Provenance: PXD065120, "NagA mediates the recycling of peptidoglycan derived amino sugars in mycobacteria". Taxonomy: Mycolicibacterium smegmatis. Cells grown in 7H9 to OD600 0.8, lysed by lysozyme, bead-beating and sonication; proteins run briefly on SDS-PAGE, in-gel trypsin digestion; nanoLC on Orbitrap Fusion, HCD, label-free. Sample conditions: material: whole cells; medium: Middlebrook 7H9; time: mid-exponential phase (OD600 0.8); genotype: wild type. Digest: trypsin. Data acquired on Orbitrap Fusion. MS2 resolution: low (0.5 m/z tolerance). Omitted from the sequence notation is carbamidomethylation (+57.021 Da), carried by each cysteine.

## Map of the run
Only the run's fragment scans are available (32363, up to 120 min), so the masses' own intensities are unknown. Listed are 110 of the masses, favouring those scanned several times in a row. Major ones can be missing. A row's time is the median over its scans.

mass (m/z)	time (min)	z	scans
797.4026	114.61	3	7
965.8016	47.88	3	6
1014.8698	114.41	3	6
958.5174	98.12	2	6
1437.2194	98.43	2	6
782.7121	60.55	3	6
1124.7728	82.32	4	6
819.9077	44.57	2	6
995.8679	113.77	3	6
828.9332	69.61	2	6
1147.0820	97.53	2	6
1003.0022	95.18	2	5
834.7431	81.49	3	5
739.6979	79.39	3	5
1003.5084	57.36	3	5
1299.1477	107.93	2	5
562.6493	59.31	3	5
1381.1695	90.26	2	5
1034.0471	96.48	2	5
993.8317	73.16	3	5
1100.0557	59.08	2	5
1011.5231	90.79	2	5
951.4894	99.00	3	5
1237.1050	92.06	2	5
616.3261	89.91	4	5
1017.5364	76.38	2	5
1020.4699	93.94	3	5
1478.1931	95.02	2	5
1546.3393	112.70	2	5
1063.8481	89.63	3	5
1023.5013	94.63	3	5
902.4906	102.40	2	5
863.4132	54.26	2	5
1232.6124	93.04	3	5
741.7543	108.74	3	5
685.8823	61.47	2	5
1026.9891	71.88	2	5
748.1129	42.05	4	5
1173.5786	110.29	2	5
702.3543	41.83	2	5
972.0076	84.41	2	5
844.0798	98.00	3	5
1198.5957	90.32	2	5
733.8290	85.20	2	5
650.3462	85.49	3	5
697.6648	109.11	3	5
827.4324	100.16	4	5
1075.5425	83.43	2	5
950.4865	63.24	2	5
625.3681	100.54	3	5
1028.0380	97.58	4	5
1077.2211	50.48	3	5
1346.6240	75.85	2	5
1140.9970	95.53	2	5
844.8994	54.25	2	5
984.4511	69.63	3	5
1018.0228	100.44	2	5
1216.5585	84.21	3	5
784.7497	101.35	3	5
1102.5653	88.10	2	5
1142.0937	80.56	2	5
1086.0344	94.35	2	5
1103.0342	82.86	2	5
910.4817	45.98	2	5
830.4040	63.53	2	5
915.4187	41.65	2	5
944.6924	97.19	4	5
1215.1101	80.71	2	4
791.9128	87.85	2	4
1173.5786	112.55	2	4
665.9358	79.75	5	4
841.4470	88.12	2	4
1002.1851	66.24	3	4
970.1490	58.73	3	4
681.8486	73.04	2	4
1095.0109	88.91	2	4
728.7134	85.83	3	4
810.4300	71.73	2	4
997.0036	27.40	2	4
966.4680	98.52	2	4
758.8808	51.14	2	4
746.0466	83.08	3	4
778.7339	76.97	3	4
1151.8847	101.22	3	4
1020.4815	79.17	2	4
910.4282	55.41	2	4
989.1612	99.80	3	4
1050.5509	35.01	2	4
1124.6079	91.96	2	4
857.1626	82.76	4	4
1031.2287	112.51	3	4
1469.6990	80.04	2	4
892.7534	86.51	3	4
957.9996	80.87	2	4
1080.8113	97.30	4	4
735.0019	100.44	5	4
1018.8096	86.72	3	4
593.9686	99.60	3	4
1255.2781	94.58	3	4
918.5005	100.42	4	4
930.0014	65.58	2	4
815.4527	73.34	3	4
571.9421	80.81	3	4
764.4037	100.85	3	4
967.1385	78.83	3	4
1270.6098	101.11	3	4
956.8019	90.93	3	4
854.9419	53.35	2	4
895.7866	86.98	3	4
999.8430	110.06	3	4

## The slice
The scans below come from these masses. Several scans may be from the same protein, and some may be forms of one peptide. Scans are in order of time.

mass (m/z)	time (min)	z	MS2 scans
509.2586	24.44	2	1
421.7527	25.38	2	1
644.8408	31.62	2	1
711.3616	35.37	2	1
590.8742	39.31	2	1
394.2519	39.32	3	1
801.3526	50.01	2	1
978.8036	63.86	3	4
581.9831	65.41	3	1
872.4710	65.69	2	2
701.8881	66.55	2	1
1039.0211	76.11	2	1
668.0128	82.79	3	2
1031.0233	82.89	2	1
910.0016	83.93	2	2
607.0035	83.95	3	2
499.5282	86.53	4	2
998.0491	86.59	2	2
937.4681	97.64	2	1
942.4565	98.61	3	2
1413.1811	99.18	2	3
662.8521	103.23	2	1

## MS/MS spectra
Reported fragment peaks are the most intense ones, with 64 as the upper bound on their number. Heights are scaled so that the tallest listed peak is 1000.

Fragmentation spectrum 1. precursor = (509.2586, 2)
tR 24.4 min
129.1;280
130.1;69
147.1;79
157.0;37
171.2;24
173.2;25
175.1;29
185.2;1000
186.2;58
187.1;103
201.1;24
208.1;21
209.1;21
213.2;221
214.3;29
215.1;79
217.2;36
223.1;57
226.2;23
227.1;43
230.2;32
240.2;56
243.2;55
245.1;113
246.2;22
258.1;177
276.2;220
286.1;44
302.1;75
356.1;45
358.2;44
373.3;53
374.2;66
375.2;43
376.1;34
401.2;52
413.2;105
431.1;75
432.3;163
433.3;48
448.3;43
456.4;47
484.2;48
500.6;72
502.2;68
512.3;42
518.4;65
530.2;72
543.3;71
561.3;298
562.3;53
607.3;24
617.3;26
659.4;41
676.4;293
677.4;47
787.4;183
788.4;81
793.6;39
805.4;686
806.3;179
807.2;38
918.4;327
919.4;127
Ions assigned: 129.1 y1-H2O | 147.1 y1 | 185.2 a2 | 213.2 b2 | 258.1 y2-H2O | 276.2 y2 | 375.2 y3 | 432.3 y4 | 433.3 y4 13C | 543.3 y5-H2O | 561.3 y5 | 562.3 y5 13C | 659.4 y6-NH3 | 676.4 y6 | 677.4 y6 13C | 787.4 y7-H2O | 788.4 y7-H2O 13C | 805.4 y7 | 806.3 y7 13C | 918.4 y8 | 919.4 y8 13C
Peptide call: VLEDEGVEK
Probability: 0.99
Next best: none
Protein: Transaldolase (tal, A0QWX9)

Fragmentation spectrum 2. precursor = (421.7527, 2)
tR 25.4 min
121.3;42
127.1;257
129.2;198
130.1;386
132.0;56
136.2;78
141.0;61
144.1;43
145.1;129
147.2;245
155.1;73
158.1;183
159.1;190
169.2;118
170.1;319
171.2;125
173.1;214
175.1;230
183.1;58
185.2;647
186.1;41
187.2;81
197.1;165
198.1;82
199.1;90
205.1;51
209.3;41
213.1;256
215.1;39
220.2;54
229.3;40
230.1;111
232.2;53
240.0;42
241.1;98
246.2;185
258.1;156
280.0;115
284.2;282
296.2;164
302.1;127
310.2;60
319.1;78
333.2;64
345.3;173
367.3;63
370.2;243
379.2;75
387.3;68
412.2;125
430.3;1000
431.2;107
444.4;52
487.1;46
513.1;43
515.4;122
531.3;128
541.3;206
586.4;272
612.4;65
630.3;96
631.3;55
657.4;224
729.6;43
Ions assigned: 129.2 y1-H2O | 130.1 y1-NH3 | 147.2 y1 | 185.2 a2 | 213.1 b2 | 258.1 y2-H2O | 284.2 a3 | 333.2 y3 | 430.3 y4 | 431.2 y4 13C | 531.3 y5 | 612.4 y6-H2O | 630.3 y6
Peptide call: IVVTPGEK
Probability: 0.99
Next best: none
Protein: Acetyl-CoA acetyltransferase (MSMEI_5369, I7FKH8)

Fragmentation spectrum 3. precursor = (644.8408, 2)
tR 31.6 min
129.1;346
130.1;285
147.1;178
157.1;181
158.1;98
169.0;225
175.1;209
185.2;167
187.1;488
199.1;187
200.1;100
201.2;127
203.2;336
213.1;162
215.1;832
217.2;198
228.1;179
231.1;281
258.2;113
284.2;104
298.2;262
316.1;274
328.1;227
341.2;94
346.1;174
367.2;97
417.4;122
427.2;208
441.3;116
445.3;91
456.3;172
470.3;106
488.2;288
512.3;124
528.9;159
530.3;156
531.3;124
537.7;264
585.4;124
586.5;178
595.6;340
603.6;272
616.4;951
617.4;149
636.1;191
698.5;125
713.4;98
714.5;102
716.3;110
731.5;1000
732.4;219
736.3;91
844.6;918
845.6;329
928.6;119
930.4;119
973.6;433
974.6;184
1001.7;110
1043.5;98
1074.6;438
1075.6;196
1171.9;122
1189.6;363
Ions assigned: 129.1 y1-H2O | 147.1 y1 | 187.1 a2 | 215.1 b2 | 258.2 y2-H2O | 298.2 b3-H2O | 316.1 b3 | 427.2 b4-H2O | 445.3 b4 | 530.3 a5 | 595.6 y10 2+ | 616.4 y5 | 617.4 y5 13C | 636.1 precursor-H2O 2+ | 713.4 y6-H2O | 714.5 y6-NH3 | 716.3 a7 | 731.5 y6 | 732.4 y6 13C | 844.6 y7 | 845.6 y7 13C | 973.6 y8 | 974.6 y8 13C | 1074.6 y9 | 1075.6 y9 13C | 1189.6 y10
Peptide call: VDTEIDARLEK
Probability: 0.99
Next best: none
Protein: Transaldolase (tal, A0QWX9)

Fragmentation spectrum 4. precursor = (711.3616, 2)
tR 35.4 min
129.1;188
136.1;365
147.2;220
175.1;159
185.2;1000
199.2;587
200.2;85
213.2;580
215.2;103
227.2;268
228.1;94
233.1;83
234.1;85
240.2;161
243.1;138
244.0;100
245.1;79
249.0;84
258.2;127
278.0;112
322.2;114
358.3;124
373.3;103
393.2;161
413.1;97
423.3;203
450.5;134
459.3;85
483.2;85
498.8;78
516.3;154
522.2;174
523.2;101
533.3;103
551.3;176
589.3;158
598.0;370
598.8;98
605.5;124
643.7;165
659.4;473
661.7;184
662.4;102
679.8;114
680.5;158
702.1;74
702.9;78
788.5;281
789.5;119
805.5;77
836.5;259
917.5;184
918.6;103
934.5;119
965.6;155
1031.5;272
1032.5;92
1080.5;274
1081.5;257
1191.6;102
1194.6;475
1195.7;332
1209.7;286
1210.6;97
Relative to scan 1, this peptide measures about 404.21 Da heavier. The peaks in common include scan 1's b2 and y1. Moved by the same mass: scan 1's y2 to 680.5 (y5 here), y4 to 836.5 (y7 here), y5 to 965.6 (y8 here), y6 to 1080.5 (y9 here), y7 to 1209.7 (y10 here).
Ions assigned: 129.1 y1-H2O | 147.2 y1 | 185.2 a2 | 213.2 b2 | 258.2 y2-H2O | 423.3 y3 | 551.3 y4 | 605.5 y10 2+ | 680.5 y5 | 836.5 y7 | 965.6 y8 | 1080.5 y9 | 1209.7 y10 | 1210.6 y10 13C
Peptide call: VLEDEGVEKFEK
Probability: 0.99
Next best: none
Protein: Transaldolase (tal, A0QWX9)

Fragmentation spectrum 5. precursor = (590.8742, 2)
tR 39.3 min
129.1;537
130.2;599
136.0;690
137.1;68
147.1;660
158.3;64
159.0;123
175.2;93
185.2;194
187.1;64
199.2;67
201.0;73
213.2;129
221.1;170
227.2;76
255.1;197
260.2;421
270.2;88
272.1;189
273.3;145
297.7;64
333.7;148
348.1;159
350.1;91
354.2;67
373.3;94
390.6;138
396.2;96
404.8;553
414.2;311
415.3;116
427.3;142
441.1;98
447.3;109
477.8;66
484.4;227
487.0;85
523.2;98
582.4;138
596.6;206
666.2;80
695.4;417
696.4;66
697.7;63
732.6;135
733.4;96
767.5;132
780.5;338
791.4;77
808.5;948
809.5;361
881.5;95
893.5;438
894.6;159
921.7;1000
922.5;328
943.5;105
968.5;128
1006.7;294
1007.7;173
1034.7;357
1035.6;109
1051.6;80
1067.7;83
Ions assigned: 129.1 y1-H2O | 147.1 y1 | 185.2 a2 | 213.2 b2 | 260.2 y2 | 373.3 y3 | 404.8 b7 2+ | 427.3 y7 2+ | 484.4 b4 | 695.4 b6 | 696.4 b6 13C | 791.4 b7-NH3 | 808.5 b7 | 809.5 b7 13C | 921.7 b8 | 922.5 b8 13C | 968.5 y8 | 1034.7 b9 | 1035.6 b9 13C | 1067.7 y9
Peptide call: IVDRPNLLIK
Probability: 0.99
Next best: none
Protein: Transaldolase (tal, A0QWX9)

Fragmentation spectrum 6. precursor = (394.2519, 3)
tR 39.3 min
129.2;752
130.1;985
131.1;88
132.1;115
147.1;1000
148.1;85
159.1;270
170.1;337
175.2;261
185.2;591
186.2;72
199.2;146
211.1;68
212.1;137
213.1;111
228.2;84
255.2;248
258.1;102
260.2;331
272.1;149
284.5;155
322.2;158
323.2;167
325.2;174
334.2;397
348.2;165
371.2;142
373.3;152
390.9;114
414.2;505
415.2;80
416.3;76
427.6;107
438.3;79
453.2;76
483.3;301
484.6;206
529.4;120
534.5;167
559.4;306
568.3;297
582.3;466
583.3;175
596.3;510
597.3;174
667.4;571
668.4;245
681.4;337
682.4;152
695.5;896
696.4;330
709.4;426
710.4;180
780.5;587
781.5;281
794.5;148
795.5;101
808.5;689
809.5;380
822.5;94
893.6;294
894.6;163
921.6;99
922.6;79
The same neutral mass as scan 5, in a different charge state and at about the same time. Recurring here: scan 5's b6, b7, b8, y1, y2, y3 and y7 2+.
Ions assigned: 129.2 y1-H2O | 147.1 y1 | 185.2 a2 | 260.2 y2 | 348.2 b6 2+ | 373.3 y3 | 427.6 y7 2+ | 534.5 y9 2+ | 695.5 b6 | 696.4 b6 13C | 808.5 b7 | 809.5 b7 13C | 921.6 b8
Peptide call: IVDRPNLLIK
Probability: 0.99
Next best: none
Protein: Transaldolase (tal, A0QWX9)

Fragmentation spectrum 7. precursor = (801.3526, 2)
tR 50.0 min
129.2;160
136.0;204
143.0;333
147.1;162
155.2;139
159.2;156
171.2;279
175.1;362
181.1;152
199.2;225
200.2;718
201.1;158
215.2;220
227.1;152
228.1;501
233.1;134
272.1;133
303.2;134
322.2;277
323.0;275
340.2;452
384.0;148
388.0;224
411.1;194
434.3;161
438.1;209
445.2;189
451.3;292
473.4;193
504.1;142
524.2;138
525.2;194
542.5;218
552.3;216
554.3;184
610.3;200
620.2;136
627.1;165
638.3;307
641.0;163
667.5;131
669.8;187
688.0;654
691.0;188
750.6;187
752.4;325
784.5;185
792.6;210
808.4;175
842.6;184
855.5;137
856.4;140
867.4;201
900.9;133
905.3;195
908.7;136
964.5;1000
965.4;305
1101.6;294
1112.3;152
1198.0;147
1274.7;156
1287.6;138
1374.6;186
Ions assigned: 159.2 imm W | 175.1 y1 | 200.2 a2 | 228.1 b2 | 322.2 y2 | 434.3 y6 2+ or y3-NH3 | 451.3 y3 | 610.3 a6 | 620.2 b6-H2O | 638.3 b6 | 688.0 y11 2+ | 752.4 y5 | 792.6 precursor-H2O 2+ | 867.4 y6 | 964.5 y7 | 965.4 y7 13C | 1101.6 y8 | 1287.6 y10 | 1374.6 y11
Peptide call: NISGEHPDWDEFR
Probability: 0.99
Next best: none
Protein: Pyridoxamine 5'-phosphate oxidase family protein (MSMEG_5170, A0R2M8)

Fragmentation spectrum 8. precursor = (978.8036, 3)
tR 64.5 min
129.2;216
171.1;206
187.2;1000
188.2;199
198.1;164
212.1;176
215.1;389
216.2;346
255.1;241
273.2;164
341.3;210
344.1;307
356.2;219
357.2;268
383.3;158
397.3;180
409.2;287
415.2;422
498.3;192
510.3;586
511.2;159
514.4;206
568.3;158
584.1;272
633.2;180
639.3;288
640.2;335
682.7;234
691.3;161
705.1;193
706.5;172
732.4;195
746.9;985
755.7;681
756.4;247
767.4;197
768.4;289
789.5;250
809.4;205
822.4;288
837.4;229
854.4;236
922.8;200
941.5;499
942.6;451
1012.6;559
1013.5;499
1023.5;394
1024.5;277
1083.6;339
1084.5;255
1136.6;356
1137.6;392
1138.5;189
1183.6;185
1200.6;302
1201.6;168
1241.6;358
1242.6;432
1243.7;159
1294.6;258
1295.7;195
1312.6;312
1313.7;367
Ions assigned: 129.2 y1-H2O | 187.2 a2 | 215.1 b2 | 344.1 b3 | 397.3 b4-H2O | 409.2 y3 | 415.2 b4 | 510.3 y4 | 511.2 y4 13C | 514.4 b5 | 639.3 y5 | 705.1 b14 2+ | 755.7 b15 2+ | 767.4 y6 | 809.4 a8 | 837.4 b8 | 854.4 y7 | 941.5 y8 | 1012.6 y9 | 1023.5 b10 | 1024.5 b10 13C | 1083.6 y10 | 1136.6 b11 | 1241.6 y12 | 1294.6 b13 or y13-H2O | 1312.6 y13
Peptide call: TLEAVADHGEITGNTIAGTAASSQETFDK
Probability: 0.99
Next best: none
Protein: Transaldolase (tal, A0QWX9)

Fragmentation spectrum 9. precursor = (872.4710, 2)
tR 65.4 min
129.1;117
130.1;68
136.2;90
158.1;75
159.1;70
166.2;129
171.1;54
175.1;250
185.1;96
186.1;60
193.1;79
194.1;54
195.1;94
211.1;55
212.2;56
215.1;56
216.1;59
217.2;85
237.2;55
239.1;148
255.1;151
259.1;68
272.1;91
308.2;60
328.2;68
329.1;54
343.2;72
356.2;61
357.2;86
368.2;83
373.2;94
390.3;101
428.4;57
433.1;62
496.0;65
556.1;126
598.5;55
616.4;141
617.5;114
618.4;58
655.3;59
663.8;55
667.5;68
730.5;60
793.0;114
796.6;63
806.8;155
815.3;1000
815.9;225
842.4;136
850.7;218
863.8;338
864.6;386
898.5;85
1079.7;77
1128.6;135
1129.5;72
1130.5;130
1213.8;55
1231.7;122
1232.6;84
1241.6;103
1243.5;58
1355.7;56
Ions assigned: 158.1 y1-NH3 | 175.1 y1 | 255.1 b2-NH3 | 259.1 y2-NH3 | 272.1 b2 | 357.2 a3 | 368.2 b3-NH3 | 373.2 y3-NH3 | 390.3 y3 | 598.5 y5-H2O | 616.4 y5 | 815.3 y14 2+ | 863.8 precursor-H2O 2+ | 898.5 b8 | 1128.6 b10 | 1129.5 b10 13C | 1130.5 y10 | 1231.7 y11 | 1232.6 y11 13C | 1241.6 b11
Peptide call: DRLQTGNLTELINTR
Probability: 0.99
Next best: none
Protein: Transaldolase (tal, A0QWX9)

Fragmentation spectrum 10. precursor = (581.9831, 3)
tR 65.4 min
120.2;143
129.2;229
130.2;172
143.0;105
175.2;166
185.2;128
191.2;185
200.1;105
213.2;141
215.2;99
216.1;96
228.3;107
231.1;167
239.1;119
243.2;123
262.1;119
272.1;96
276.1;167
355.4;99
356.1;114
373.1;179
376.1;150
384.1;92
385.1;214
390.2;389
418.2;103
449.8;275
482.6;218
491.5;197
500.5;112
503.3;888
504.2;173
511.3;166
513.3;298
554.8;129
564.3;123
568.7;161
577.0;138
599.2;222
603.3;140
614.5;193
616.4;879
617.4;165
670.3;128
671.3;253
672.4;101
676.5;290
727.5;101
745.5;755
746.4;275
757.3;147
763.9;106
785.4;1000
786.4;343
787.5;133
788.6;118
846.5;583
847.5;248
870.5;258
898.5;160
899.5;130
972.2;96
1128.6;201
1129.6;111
Same neutral mass as scan 9, at another charge and at about the same time. Recurring here: that scan's b2, b8, b10, y1, y3 and y5.
Ions assigned: 175.2 y1 | 272.1 b2 | 276.1 y2 | 373.1 y3-NH3 or y6 2+ | 390.2 y3 | 449.8 b8 2+ | 500.5 b9 2+ | 503.3 y4 | 504.2 y4 13C | 513.3 b4 | 614.5 b5 | 616.4 y5 | 617.4 y5 13C | 671.3 b6 | 672.4 b6 13C | 745.5 y6 | 746.4 y6 13C | 785.4 b7 or b14 2+ | 846.5 y7 | 847.5 y7 13C | 898.5 b8 | 1128.6 b10 | 1129.6 b10 13C
Peptide call: DRLQTGNLTELINTR
Probability: 0.99
Next best: none
Protein: Transaldolase (tal, A0QWX9)

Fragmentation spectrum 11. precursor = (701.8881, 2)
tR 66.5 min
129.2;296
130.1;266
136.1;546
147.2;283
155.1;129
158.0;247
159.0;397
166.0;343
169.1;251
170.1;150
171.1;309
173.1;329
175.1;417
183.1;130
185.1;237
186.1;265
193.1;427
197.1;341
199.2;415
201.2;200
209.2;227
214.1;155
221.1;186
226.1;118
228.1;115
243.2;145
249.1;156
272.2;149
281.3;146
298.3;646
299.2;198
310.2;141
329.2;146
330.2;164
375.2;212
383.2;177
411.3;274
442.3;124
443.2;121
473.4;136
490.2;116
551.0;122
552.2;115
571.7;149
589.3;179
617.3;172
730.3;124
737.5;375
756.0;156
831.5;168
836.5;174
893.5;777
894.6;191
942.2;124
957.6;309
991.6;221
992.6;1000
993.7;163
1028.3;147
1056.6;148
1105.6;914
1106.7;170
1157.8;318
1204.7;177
Ions assigned: 171.1 a2 | 175.1 y1 | 199.2 b2 | 298.3 b3 | 383.2 a4 | 411.3 b4 | 737.5 y6 | 836.5 y7 | 893.5 y8 | 894.6 y8 13C | 992.6 y9 | 993.7 y9 13C | 1105.6 y10 | 1106.7 y10 13C | 1204.7 y11
Peptide call: TPVIVGVGQFTER
Probability: 0.99
Next best: none
Protein: Acetyl-CoA acetyltransferase (MSMEI_5369, I7FKH8)

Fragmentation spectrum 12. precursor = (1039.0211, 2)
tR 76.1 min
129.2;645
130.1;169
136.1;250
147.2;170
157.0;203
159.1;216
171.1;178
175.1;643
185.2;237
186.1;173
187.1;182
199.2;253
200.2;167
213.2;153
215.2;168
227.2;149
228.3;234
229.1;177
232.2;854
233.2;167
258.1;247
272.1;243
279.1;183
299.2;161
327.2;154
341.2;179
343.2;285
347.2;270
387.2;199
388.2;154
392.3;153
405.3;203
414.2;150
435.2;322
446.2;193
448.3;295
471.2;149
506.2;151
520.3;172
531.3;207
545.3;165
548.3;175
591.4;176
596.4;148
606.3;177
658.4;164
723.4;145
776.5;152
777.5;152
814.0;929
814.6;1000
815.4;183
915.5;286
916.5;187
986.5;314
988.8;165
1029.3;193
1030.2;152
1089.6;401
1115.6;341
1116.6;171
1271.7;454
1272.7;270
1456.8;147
Ions assigned: 136.1 imm Y | 157.0 y1-H2O | 175.1 y1 | 258.1 b2-H2O | 272.1 y2 | 387.2 b3-H2O | 405.3 b3 | 435.2 y3 | 531.3 y4-H2O | 545.3 y10 2+ | 723.4 y6 | 1089.6 y10
Peptide call: QFEISGPASAPLGVSSNYPR
Probability: 0.90
Next best: none
Protein: Acetyl-CoA acetyltransferase (MSMEI_5369, I7FKH8)

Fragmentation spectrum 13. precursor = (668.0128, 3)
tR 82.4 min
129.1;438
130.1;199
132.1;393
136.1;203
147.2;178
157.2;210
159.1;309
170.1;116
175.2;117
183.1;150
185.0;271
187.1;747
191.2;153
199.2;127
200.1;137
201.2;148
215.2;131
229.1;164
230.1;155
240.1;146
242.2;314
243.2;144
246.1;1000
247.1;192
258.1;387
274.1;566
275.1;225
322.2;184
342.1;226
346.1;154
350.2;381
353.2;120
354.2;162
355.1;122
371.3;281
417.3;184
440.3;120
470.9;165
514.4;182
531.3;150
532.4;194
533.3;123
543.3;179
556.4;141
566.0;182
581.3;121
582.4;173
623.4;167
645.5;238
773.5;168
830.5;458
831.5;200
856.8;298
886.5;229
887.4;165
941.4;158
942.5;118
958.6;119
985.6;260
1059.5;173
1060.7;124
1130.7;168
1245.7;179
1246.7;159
Ions assigned: 129.1 y1-H2O | 147.2 y1 | 159.1 imm W | 246.1 a2 | 274.1 b2 | 354.2 y10 3+ | 417.3 y4 | 531.3 b4 | 532.4 y5 | 566.0 y11 2+ | 623.4 y12 2+ | 645.5 y6 | 773.5 y7 | 830.5 y8 | 831.5 y8 13C | 958.6 y9 | 1059.5 y10 | 1060.7 y10 13C | 1130.7 y11 | 1245.7 y12 | 1246.7 y12 13C
Peptide call: SWQELLDATQGQLDAAKK
Probability: 0.99
Next best: none
Protein: Transaldolase (tal, A0QWX9)

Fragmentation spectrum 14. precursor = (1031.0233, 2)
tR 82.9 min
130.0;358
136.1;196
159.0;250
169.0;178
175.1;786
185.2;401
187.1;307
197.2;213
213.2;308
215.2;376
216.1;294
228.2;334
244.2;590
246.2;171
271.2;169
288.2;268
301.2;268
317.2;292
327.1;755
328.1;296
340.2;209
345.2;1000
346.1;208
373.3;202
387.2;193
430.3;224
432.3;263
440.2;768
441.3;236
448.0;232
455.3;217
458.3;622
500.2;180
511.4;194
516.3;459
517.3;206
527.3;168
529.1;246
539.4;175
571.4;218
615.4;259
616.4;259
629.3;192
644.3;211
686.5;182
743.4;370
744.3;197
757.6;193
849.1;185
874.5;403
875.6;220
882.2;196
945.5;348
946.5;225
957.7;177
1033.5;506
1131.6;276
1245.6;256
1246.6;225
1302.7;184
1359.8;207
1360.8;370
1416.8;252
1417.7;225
Ions assigned: 159.0 imm W | 175.1 y1 | 228.2 y2-H2O | 244.2 b2 | 246.2 y2 | 317.2 y3 or a3 | 327.1 b3-H2O | 345.2 b3 | 430.3 a4 | 440.2 b4-H2O | 441.3 b4-H2O 13C | 458.3 b4 | 516.3 y5 | 517.3 y5 13C | 539.4 b5-H2O | 615.4 y6 | 644.3 b6 | 686.5 y7 | 743.4 y8 | 744.3 y8 13C | 874.5 y9 | 875.6 y9 13C | 945.5 y10 | 946.5 y10 13C | 1131.6 y12 | 1245.6 y13 | 1246.6 y13 13C | 1302.7 y14 | 1359.8 y15 | 1416.8 y16 | 1417.7 y16 13C
Peptide call: GWTLVSGGGNVSAMGAVAQAAR at M+1
Probability: 0.90
Next best: none
Protein: Cytokinin riboside 5'-monophosphate phosphoribohydrolase (MSMEG_5087, A0R2E9)

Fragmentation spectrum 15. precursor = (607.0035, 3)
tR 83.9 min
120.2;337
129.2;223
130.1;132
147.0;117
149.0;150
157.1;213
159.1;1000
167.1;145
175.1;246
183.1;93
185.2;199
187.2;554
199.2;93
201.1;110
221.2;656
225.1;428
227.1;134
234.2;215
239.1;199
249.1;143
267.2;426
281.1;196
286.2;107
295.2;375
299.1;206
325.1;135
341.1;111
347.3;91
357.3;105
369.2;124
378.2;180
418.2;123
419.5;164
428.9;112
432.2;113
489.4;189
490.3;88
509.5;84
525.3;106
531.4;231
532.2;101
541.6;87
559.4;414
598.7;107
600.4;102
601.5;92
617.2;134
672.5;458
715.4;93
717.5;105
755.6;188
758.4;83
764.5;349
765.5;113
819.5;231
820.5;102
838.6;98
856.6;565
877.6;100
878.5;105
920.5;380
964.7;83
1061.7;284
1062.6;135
Ions assigned: 120.2 imm F | 129.2 y1-H2O | 147.0 y1 | 159.1 a2 | 187.2 b2 | 234.2 y2 | 286.2 b3 | 347.3 y3 | 418.2 y4 | 419.5 b9-H2O 2+ | 489.4 y5 | 525.3 b6-H2O | 531.4 y10 2+ | 600.4 y6-NH3 | 758.4 b8 | 764.5 y7 | 765.5 y7 13C | 877.6 y8 | 964.7 y9 | 1061.7 y10 | 1062.6 y10 13C
Peptide call: SVVGVTTNPSIFQAALSK
Probability: 0.99
Next best: none
Protein: Transaldolase (tal, A0QWX9)

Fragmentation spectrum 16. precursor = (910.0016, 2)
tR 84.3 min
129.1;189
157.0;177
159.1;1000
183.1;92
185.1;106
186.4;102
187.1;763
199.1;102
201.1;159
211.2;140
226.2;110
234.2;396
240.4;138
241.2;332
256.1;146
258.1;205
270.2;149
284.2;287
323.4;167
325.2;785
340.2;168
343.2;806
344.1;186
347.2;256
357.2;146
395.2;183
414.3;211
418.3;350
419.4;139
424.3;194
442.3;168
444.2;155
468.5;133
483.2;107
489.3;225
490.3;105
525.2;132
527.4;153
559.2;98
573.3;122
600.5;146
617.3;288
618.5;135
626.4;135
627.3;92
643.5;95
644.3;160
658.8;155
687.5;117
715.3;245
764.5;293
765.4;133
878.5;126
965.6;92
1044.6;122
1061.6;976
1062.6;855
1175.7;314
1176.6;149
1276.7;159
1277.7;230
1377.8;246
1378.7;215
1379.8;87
Same neutral mass as scan 15, at another charge and at about the same time. Recurring here: scan 15's b2, y2, y3, y4, y5, y7 and y10.
Ions assigned: 129.1 y1-H2O | 159.1 a2 | 187.1 b2 | 234.2 y2 | 258.1 a3 | 325.2 b4-H2O | 343.2 b4 | 347.2 y3 | 414.3 a5 | 418.3 y4 | 419.4 y4 13C | 424.3 b5-H2O | 442.3 b5 | 489.3 y5 | 525.2 b6-H2O | 617.3 y6 | 618.5 y6 13C | 626.4 b7-H2O | 644.3 b7 | 764.5 y7 | 765.4 y7 13C | 1044.6 y10-NH3 | 1061.6 y10 | 1175.7 y11 | 1176.6 y11 13C | 1276.7 y12 | 1377.8 y13 | 1378.7 y13 13C
Peptide call: SVVGVTTNPSIFQAALSK
Probability: 0.99
Next best: none
Protein: Transaldolase (tal, A0QWX9)

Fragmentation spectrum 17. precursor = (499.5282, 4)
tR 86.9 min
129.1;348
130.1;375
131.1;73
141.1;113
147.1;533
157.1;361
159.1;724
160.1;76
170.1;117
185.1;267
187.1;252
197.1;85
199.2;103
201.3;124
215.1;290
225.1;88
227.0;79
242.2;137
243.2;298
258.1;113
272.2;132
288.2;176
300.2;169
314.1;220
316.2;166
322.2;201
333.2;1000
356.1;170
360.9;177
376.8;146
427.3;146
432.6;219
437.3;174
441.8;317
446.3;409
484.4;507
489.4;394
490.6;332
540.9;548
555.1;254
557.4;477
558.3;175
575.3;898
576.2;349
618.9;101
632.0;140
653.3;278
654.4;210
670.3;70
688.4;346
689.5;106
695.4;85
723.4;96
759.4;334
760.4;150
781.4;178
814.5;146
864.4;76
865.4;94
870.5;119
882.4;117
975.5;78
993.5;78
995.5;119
Ions assigned: 129.1 y1-H2O | 130.1 y1-NH3 | 147.1 y1 | 157.1 a2 | 159.1 imm W | 185.1 b2 | 288.2 y4 2+ | 316.2 y2-NH3 | 322.2 b3 | 333.2 y2 | 437.3 b4 | 441.8 b8 2+ | 446.3 y3 | 489.4 b9-H2O 2+ | 555.1 b10 2+ or b15 3+ | 557.4 y9 2+ | 575.3 y4 | 576.2 y4 13C | 618.9 b11 2+ | 653.3 b6 | 670.3 y5-H2O | 688.4 y5 | 689.5 y5 13C | 759.4 y6 | 760.4 y6 13C | 781.4 b7 | 864.4 b8-H2O | 865.4 b8-NH3 | 882.4 b8 | 995.5 b9
Peptide call: LAHDTDKTILQAIELWK
Probability: 0.99
Next best: none
Protein: Transaldolase (tal, A0QWX9)

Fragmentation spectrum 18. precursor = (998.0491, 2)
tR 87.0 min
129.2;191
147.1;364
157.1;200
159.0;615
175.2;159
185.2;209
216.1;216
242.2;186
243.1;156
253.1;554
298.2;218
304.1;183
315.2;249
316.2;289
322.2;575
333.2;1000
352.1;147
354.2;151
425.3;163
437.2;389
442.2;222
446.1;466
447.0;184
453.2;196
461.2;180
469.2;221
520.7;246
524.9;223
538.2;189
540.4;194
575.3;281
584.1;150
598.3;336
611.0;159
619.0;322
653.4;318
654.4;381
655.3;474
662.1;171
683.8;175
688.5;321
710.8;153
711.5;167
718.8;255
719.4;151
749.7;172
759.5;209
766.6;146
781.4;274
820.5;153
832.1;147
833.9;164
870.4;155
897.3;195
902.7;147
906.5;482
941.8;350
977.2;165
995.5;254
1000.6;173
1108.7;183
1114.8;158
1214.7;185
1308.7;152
Same neutral mass as scan 17, in a different charge state and at about the same time. Recurring here: that scan's b9, b11 2+, y1, y2, y3, y4, y5 and y6.
Ions assigned: 129.2 y1-H2O | 147.1 y1 | 157.1 a2 | 159.0 imm W | 185.2 b2 | 304.1 b3-H2O | 315.2 y2-H2O | 316.2 y2-NH3 | 322.2 b3 | 333.2 y2 | 437.2 b4 | 446.1 y3 | 447.0 y3 13C | 538.2 b5 | 575.3 y4 | 619.0 b11 2+ | 653.4 b6 | 654.4 b12 2+ | 688.5 y5 | 759.5 y6 | 781.4 b7 | 832.1 b15 2+ | 941.8 y16 2+ | 995.5 b9 | 1000.6 y8 | 1108.7 b10 | 1214.7 y10
Peptide call: LAHDTDKTILQAIELWK
Probability: 0.99
Next best: none
Protein: Transaldolase (tal, A0QWX9)

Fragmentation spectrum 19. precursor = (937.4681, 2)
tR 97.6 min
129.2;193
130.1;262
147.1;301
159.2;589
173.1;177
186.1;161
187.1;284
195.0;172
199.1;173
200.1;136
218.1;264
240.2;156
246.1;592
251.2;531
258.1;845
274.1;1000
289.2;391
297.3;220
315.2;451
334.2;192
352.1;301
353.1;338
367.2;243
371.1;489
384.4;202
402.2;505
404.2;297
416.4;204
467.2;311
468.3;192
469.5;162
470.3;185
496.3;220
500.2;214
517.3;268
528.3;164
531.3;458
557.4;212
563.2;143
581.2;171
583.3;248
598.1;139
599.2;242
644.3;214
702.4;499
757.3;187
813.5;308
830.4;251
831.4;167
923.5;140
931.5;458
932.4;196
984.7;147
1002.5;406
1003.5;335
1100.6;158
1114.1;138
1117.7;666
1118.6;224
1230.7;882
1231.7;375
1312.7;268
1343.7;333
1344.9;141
Against scan 13, this peptide measures about 128.09 Da lighter. The peaks in common include that scan's b2, b4 and y1. Shifted by that mass: scan 13's y4 to 289.2 (y3 here), y5 to 404.2 (y4 here), y6 to 517.3 (y5 here), y8 to 702.4 (y7 here), y9 to 830.4 (y8 here).
Ions assigned: 129.2 y1-H2O | 130.1 y1-NH3 | 147.1 y1 | 159.2 imm W | 218.1 y2 | 246.1 a2 | 274.1 b2 | 289.2 y3 | 402.2 b3 | 404.2 y4 | 500.2 y5-NH3 | 517.3 y5 | 531.3 b4 | 644.3 b5 | 702.4 y7 | 757.3 b6 | 830.4 y8 | 831.4 y8 13C | 931.5 y9 | 932.4 y9 13C | 1002.5 y10 | 1100.6 y11-NH3 | 1117.7 y11 | 1118.6 y11 13C | 1230.7 y12 | 1231.7 y12 13C | 1343.7 y13 | 1344.9 y13 13C
Peptide call: SWQELLDATQGQLDAAK
Probability: 0.99
Next best: none
Protein: Transaldolase (tal, A0QWX9)

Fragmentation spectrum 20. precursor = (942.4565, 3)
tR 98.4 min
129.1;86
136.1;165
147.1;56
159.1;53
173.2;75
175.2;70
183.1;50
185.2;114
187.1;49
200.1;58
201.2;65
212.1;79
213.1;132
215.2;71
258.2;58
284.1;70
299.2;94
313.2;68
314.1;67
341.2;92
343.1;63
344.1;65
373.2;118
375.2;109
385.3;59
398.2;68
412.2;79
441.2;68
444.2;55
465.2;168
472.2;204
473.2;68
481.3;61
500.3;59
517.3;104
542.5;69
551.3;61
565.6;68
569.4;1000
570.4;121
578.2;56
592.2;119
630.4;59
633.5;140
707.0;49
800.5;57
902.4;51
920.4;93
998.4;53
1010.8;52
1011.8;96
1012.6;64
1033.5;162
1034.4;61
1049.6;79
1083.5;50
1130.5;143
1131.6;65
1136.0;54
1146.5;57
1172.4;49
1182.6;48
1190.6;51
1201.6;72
Ions assigned: 129.1 y1-H2O | 136.1 imm Y | 147.1 y1 | 187.1 y3 2+ | 212.1 b2 | 258.2 y2-H2O | 313.2 a3 | 341.2 b3 | 373.2 y3 | 517.3 y9 2+ | 707.0 b12 2+ | 800.5 y7-H2O | 920.4 b8 | 1033.5 y9 | 1034.4 y9 13C | 1083.5 b9 | 1130.5 y10 | 1131.6 y10 13C | 1182.6 b10 | 1201.6 y11
Peptide call: NPEYSDTLYVTELVAPNTVNTMPEK
Probability: 0.90
Next best: none
Protein: Transaldolase (tal, A0QWX9)

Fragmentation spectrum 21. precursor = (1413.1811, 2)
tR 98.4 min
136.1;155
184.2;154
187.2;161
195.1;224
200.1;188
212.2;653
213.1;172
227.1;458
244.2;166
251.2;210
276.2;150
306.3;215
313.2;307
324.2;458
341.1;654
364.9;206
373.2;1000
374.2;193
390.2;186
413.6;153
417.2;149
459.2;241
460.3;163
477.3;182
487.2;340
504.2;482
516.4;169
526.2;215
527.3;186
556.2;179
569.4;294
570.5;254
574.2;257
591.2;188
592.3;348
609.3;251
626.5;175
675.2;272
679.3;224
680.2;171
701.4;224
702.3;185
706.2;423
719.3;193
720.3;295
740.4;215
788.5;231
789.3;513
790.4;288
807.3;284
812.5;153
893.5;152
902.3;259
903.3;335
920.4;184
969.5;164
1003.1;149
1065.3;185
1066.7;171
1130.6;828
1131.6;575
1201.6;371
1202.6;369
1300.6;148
Same neutral mass as scan 20, in a different charge state and at about the same time. Recurring here: that scan's b2, b3, b8, y3, y10 and y11.
Ions assigned: 136.1 imm Y | 184.2 a2 | 195.1 b2-NH3 | 212.2 b2 | 276.2 y2 | 313.2 a3 | 324.2 b3-NH3 | 341.1 b3 | 373.2 y3 | 374.2 y3 13C | 487.2 b4-NH3 or y4-NH3 | 504.2 y4 or b4 | 574.2 b5-NH3 | 591.2 b5 | 701.4 y6-H2O | 706.2 b6 | 719.3 y6 | 789.3 b7-H2O | 807.3 b7 | 902.3 b8-H2O | 903.3 b8-NH3 | 920.4 b8 | 1130.6 y10 | 1131.6 y10 13C | 1201.6 y11 | 1300.6 y12
Peptide call: NPEYSDTLYVTELVAPNTVNTMPEK
Probability: 0.99
Next best: none
Protein: Transaldolase (tal, A0QWX9)

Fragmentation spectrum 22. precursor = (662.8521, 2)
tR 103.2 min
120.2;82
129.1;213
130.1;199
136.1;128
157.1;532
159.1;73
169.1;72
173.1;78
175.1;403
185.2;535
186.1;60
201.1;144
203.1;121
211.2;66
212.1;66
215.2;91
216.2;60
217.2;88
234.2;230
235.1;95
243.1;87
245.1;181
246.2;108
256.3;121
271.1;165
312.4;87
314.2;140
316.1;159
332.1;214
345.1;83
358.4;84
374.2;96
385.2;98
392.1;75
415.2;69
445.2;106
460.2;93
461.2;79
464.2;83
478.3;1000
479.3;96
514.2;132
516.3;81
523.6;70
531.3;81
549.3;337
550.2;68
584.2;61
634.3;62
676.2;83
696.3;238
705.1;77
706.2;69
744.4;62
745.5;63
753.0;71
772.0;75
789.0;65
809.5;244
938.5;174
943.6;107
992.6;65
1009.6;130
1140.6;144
Ions assigned: 120.2 imm F | 129.1 y1-H2O | 157.1 a2 | 185.2 b2 | 217.2 y2-NH3 | 234.2 y2 | 316.1 b3 | 478.3 y4 | 479.3 y4 13C | 516.3 b5 | 531.3 y5-H2O | 549.3 y5 | 550.2 y5 13C | 696.3 y6 | 809.5 y7 | 938.5 y8 | 992.6 y9-NH3 | 1009.6 y9 | 1140.6 y10
Peptide call: LAMAELFAPFSK
Probability: 0.99
Next best: none
Protein: Acetyl-CoA acetyltransferase (MSMEI_5369, I7FKH8)

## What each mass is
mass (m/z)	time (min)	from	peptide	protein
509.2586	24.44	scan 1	VLEDEGVEK	tal
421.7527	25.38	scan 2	IVVTPGEK	Acetyl-CoA acetyltransferase (I7FKH8)
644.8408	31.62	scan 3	VDTEIDARLEK	tal
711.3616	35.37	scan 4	VLEDEGVEKFEK	tal
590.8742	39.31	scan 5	IVDRPNLLIK	tal
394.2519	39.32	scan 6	IVDRPNLLIK	tal
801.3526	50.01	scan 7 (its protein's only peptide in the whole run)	NISGEHPDWDEFR	Pyridoxamine 5'-phosphate oxidase family protein (A0R2M8) (rests on one peptide)
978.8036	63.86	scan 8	TLEAVADHGEITGNTIAGTAASSQETFDK	tal
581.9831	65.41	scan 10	DRLQTGNLTELINTR	tal
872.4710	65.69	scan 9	DRLQTGNLTELINTR	tal
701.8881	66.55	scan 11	TPVIVGVGQFTER	Acetyl-CoA acetyltransferase (I7FKH8)
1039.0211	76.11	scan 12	QFEISGPASAPLGVSSNYPR	Acetyl-CoA acetyltransferase (I7FKH8)
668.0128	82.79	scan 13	SWQELLDATQGQLDAAKK	tal
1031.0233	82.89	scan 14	GWTLVSGGGNVSAMGAVAQAAR at M+1	Cytokinin riboside 5'-monophosphate phosphoribohydrolase (A0R2E9)
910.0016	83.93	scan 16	SVVGVTTNPSIFQAALSK	tal
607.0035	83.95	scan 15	SVVGVTTNPSIFQAALSK	tal
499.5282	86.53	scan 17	LAHDTDKTILQAIELWK	tal
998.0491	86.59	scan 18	LAHDTDKTILQAIELWK	tal
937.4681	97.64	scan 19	SWQELLDATQGQLDAAK	tal
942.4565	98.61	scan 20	NPEYSDTLYVTELVAPNTVNTMPEK	tal
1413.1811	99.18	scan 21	NPEYSDTLYVTELVAPNTVNTMPEK	tal
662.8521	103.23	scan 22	LAMAELFAPFSK	Acetyl-CoA acetyltransferase (I7FKH8)

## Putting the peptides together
- Scans 1, 3, 4, 5, 6, 8, 9, 10, 13, 15, 16, 17, 18, 19, 20 and 21: 11 peptides of Transaldolase (tal, A0QWX9). These scans cover residues 25-57, 116-142, 209-219, 275-328 and 342-371 of its 371 residues.
- Scans 2, 11, 12 and 22: 4 peptides of Acetyl-CoA acetyltransferase (MSMEI_5369, I7FKH8). These scans cover residues 6-18, 63-82, 202-213 and 493-500 of its 507 residues.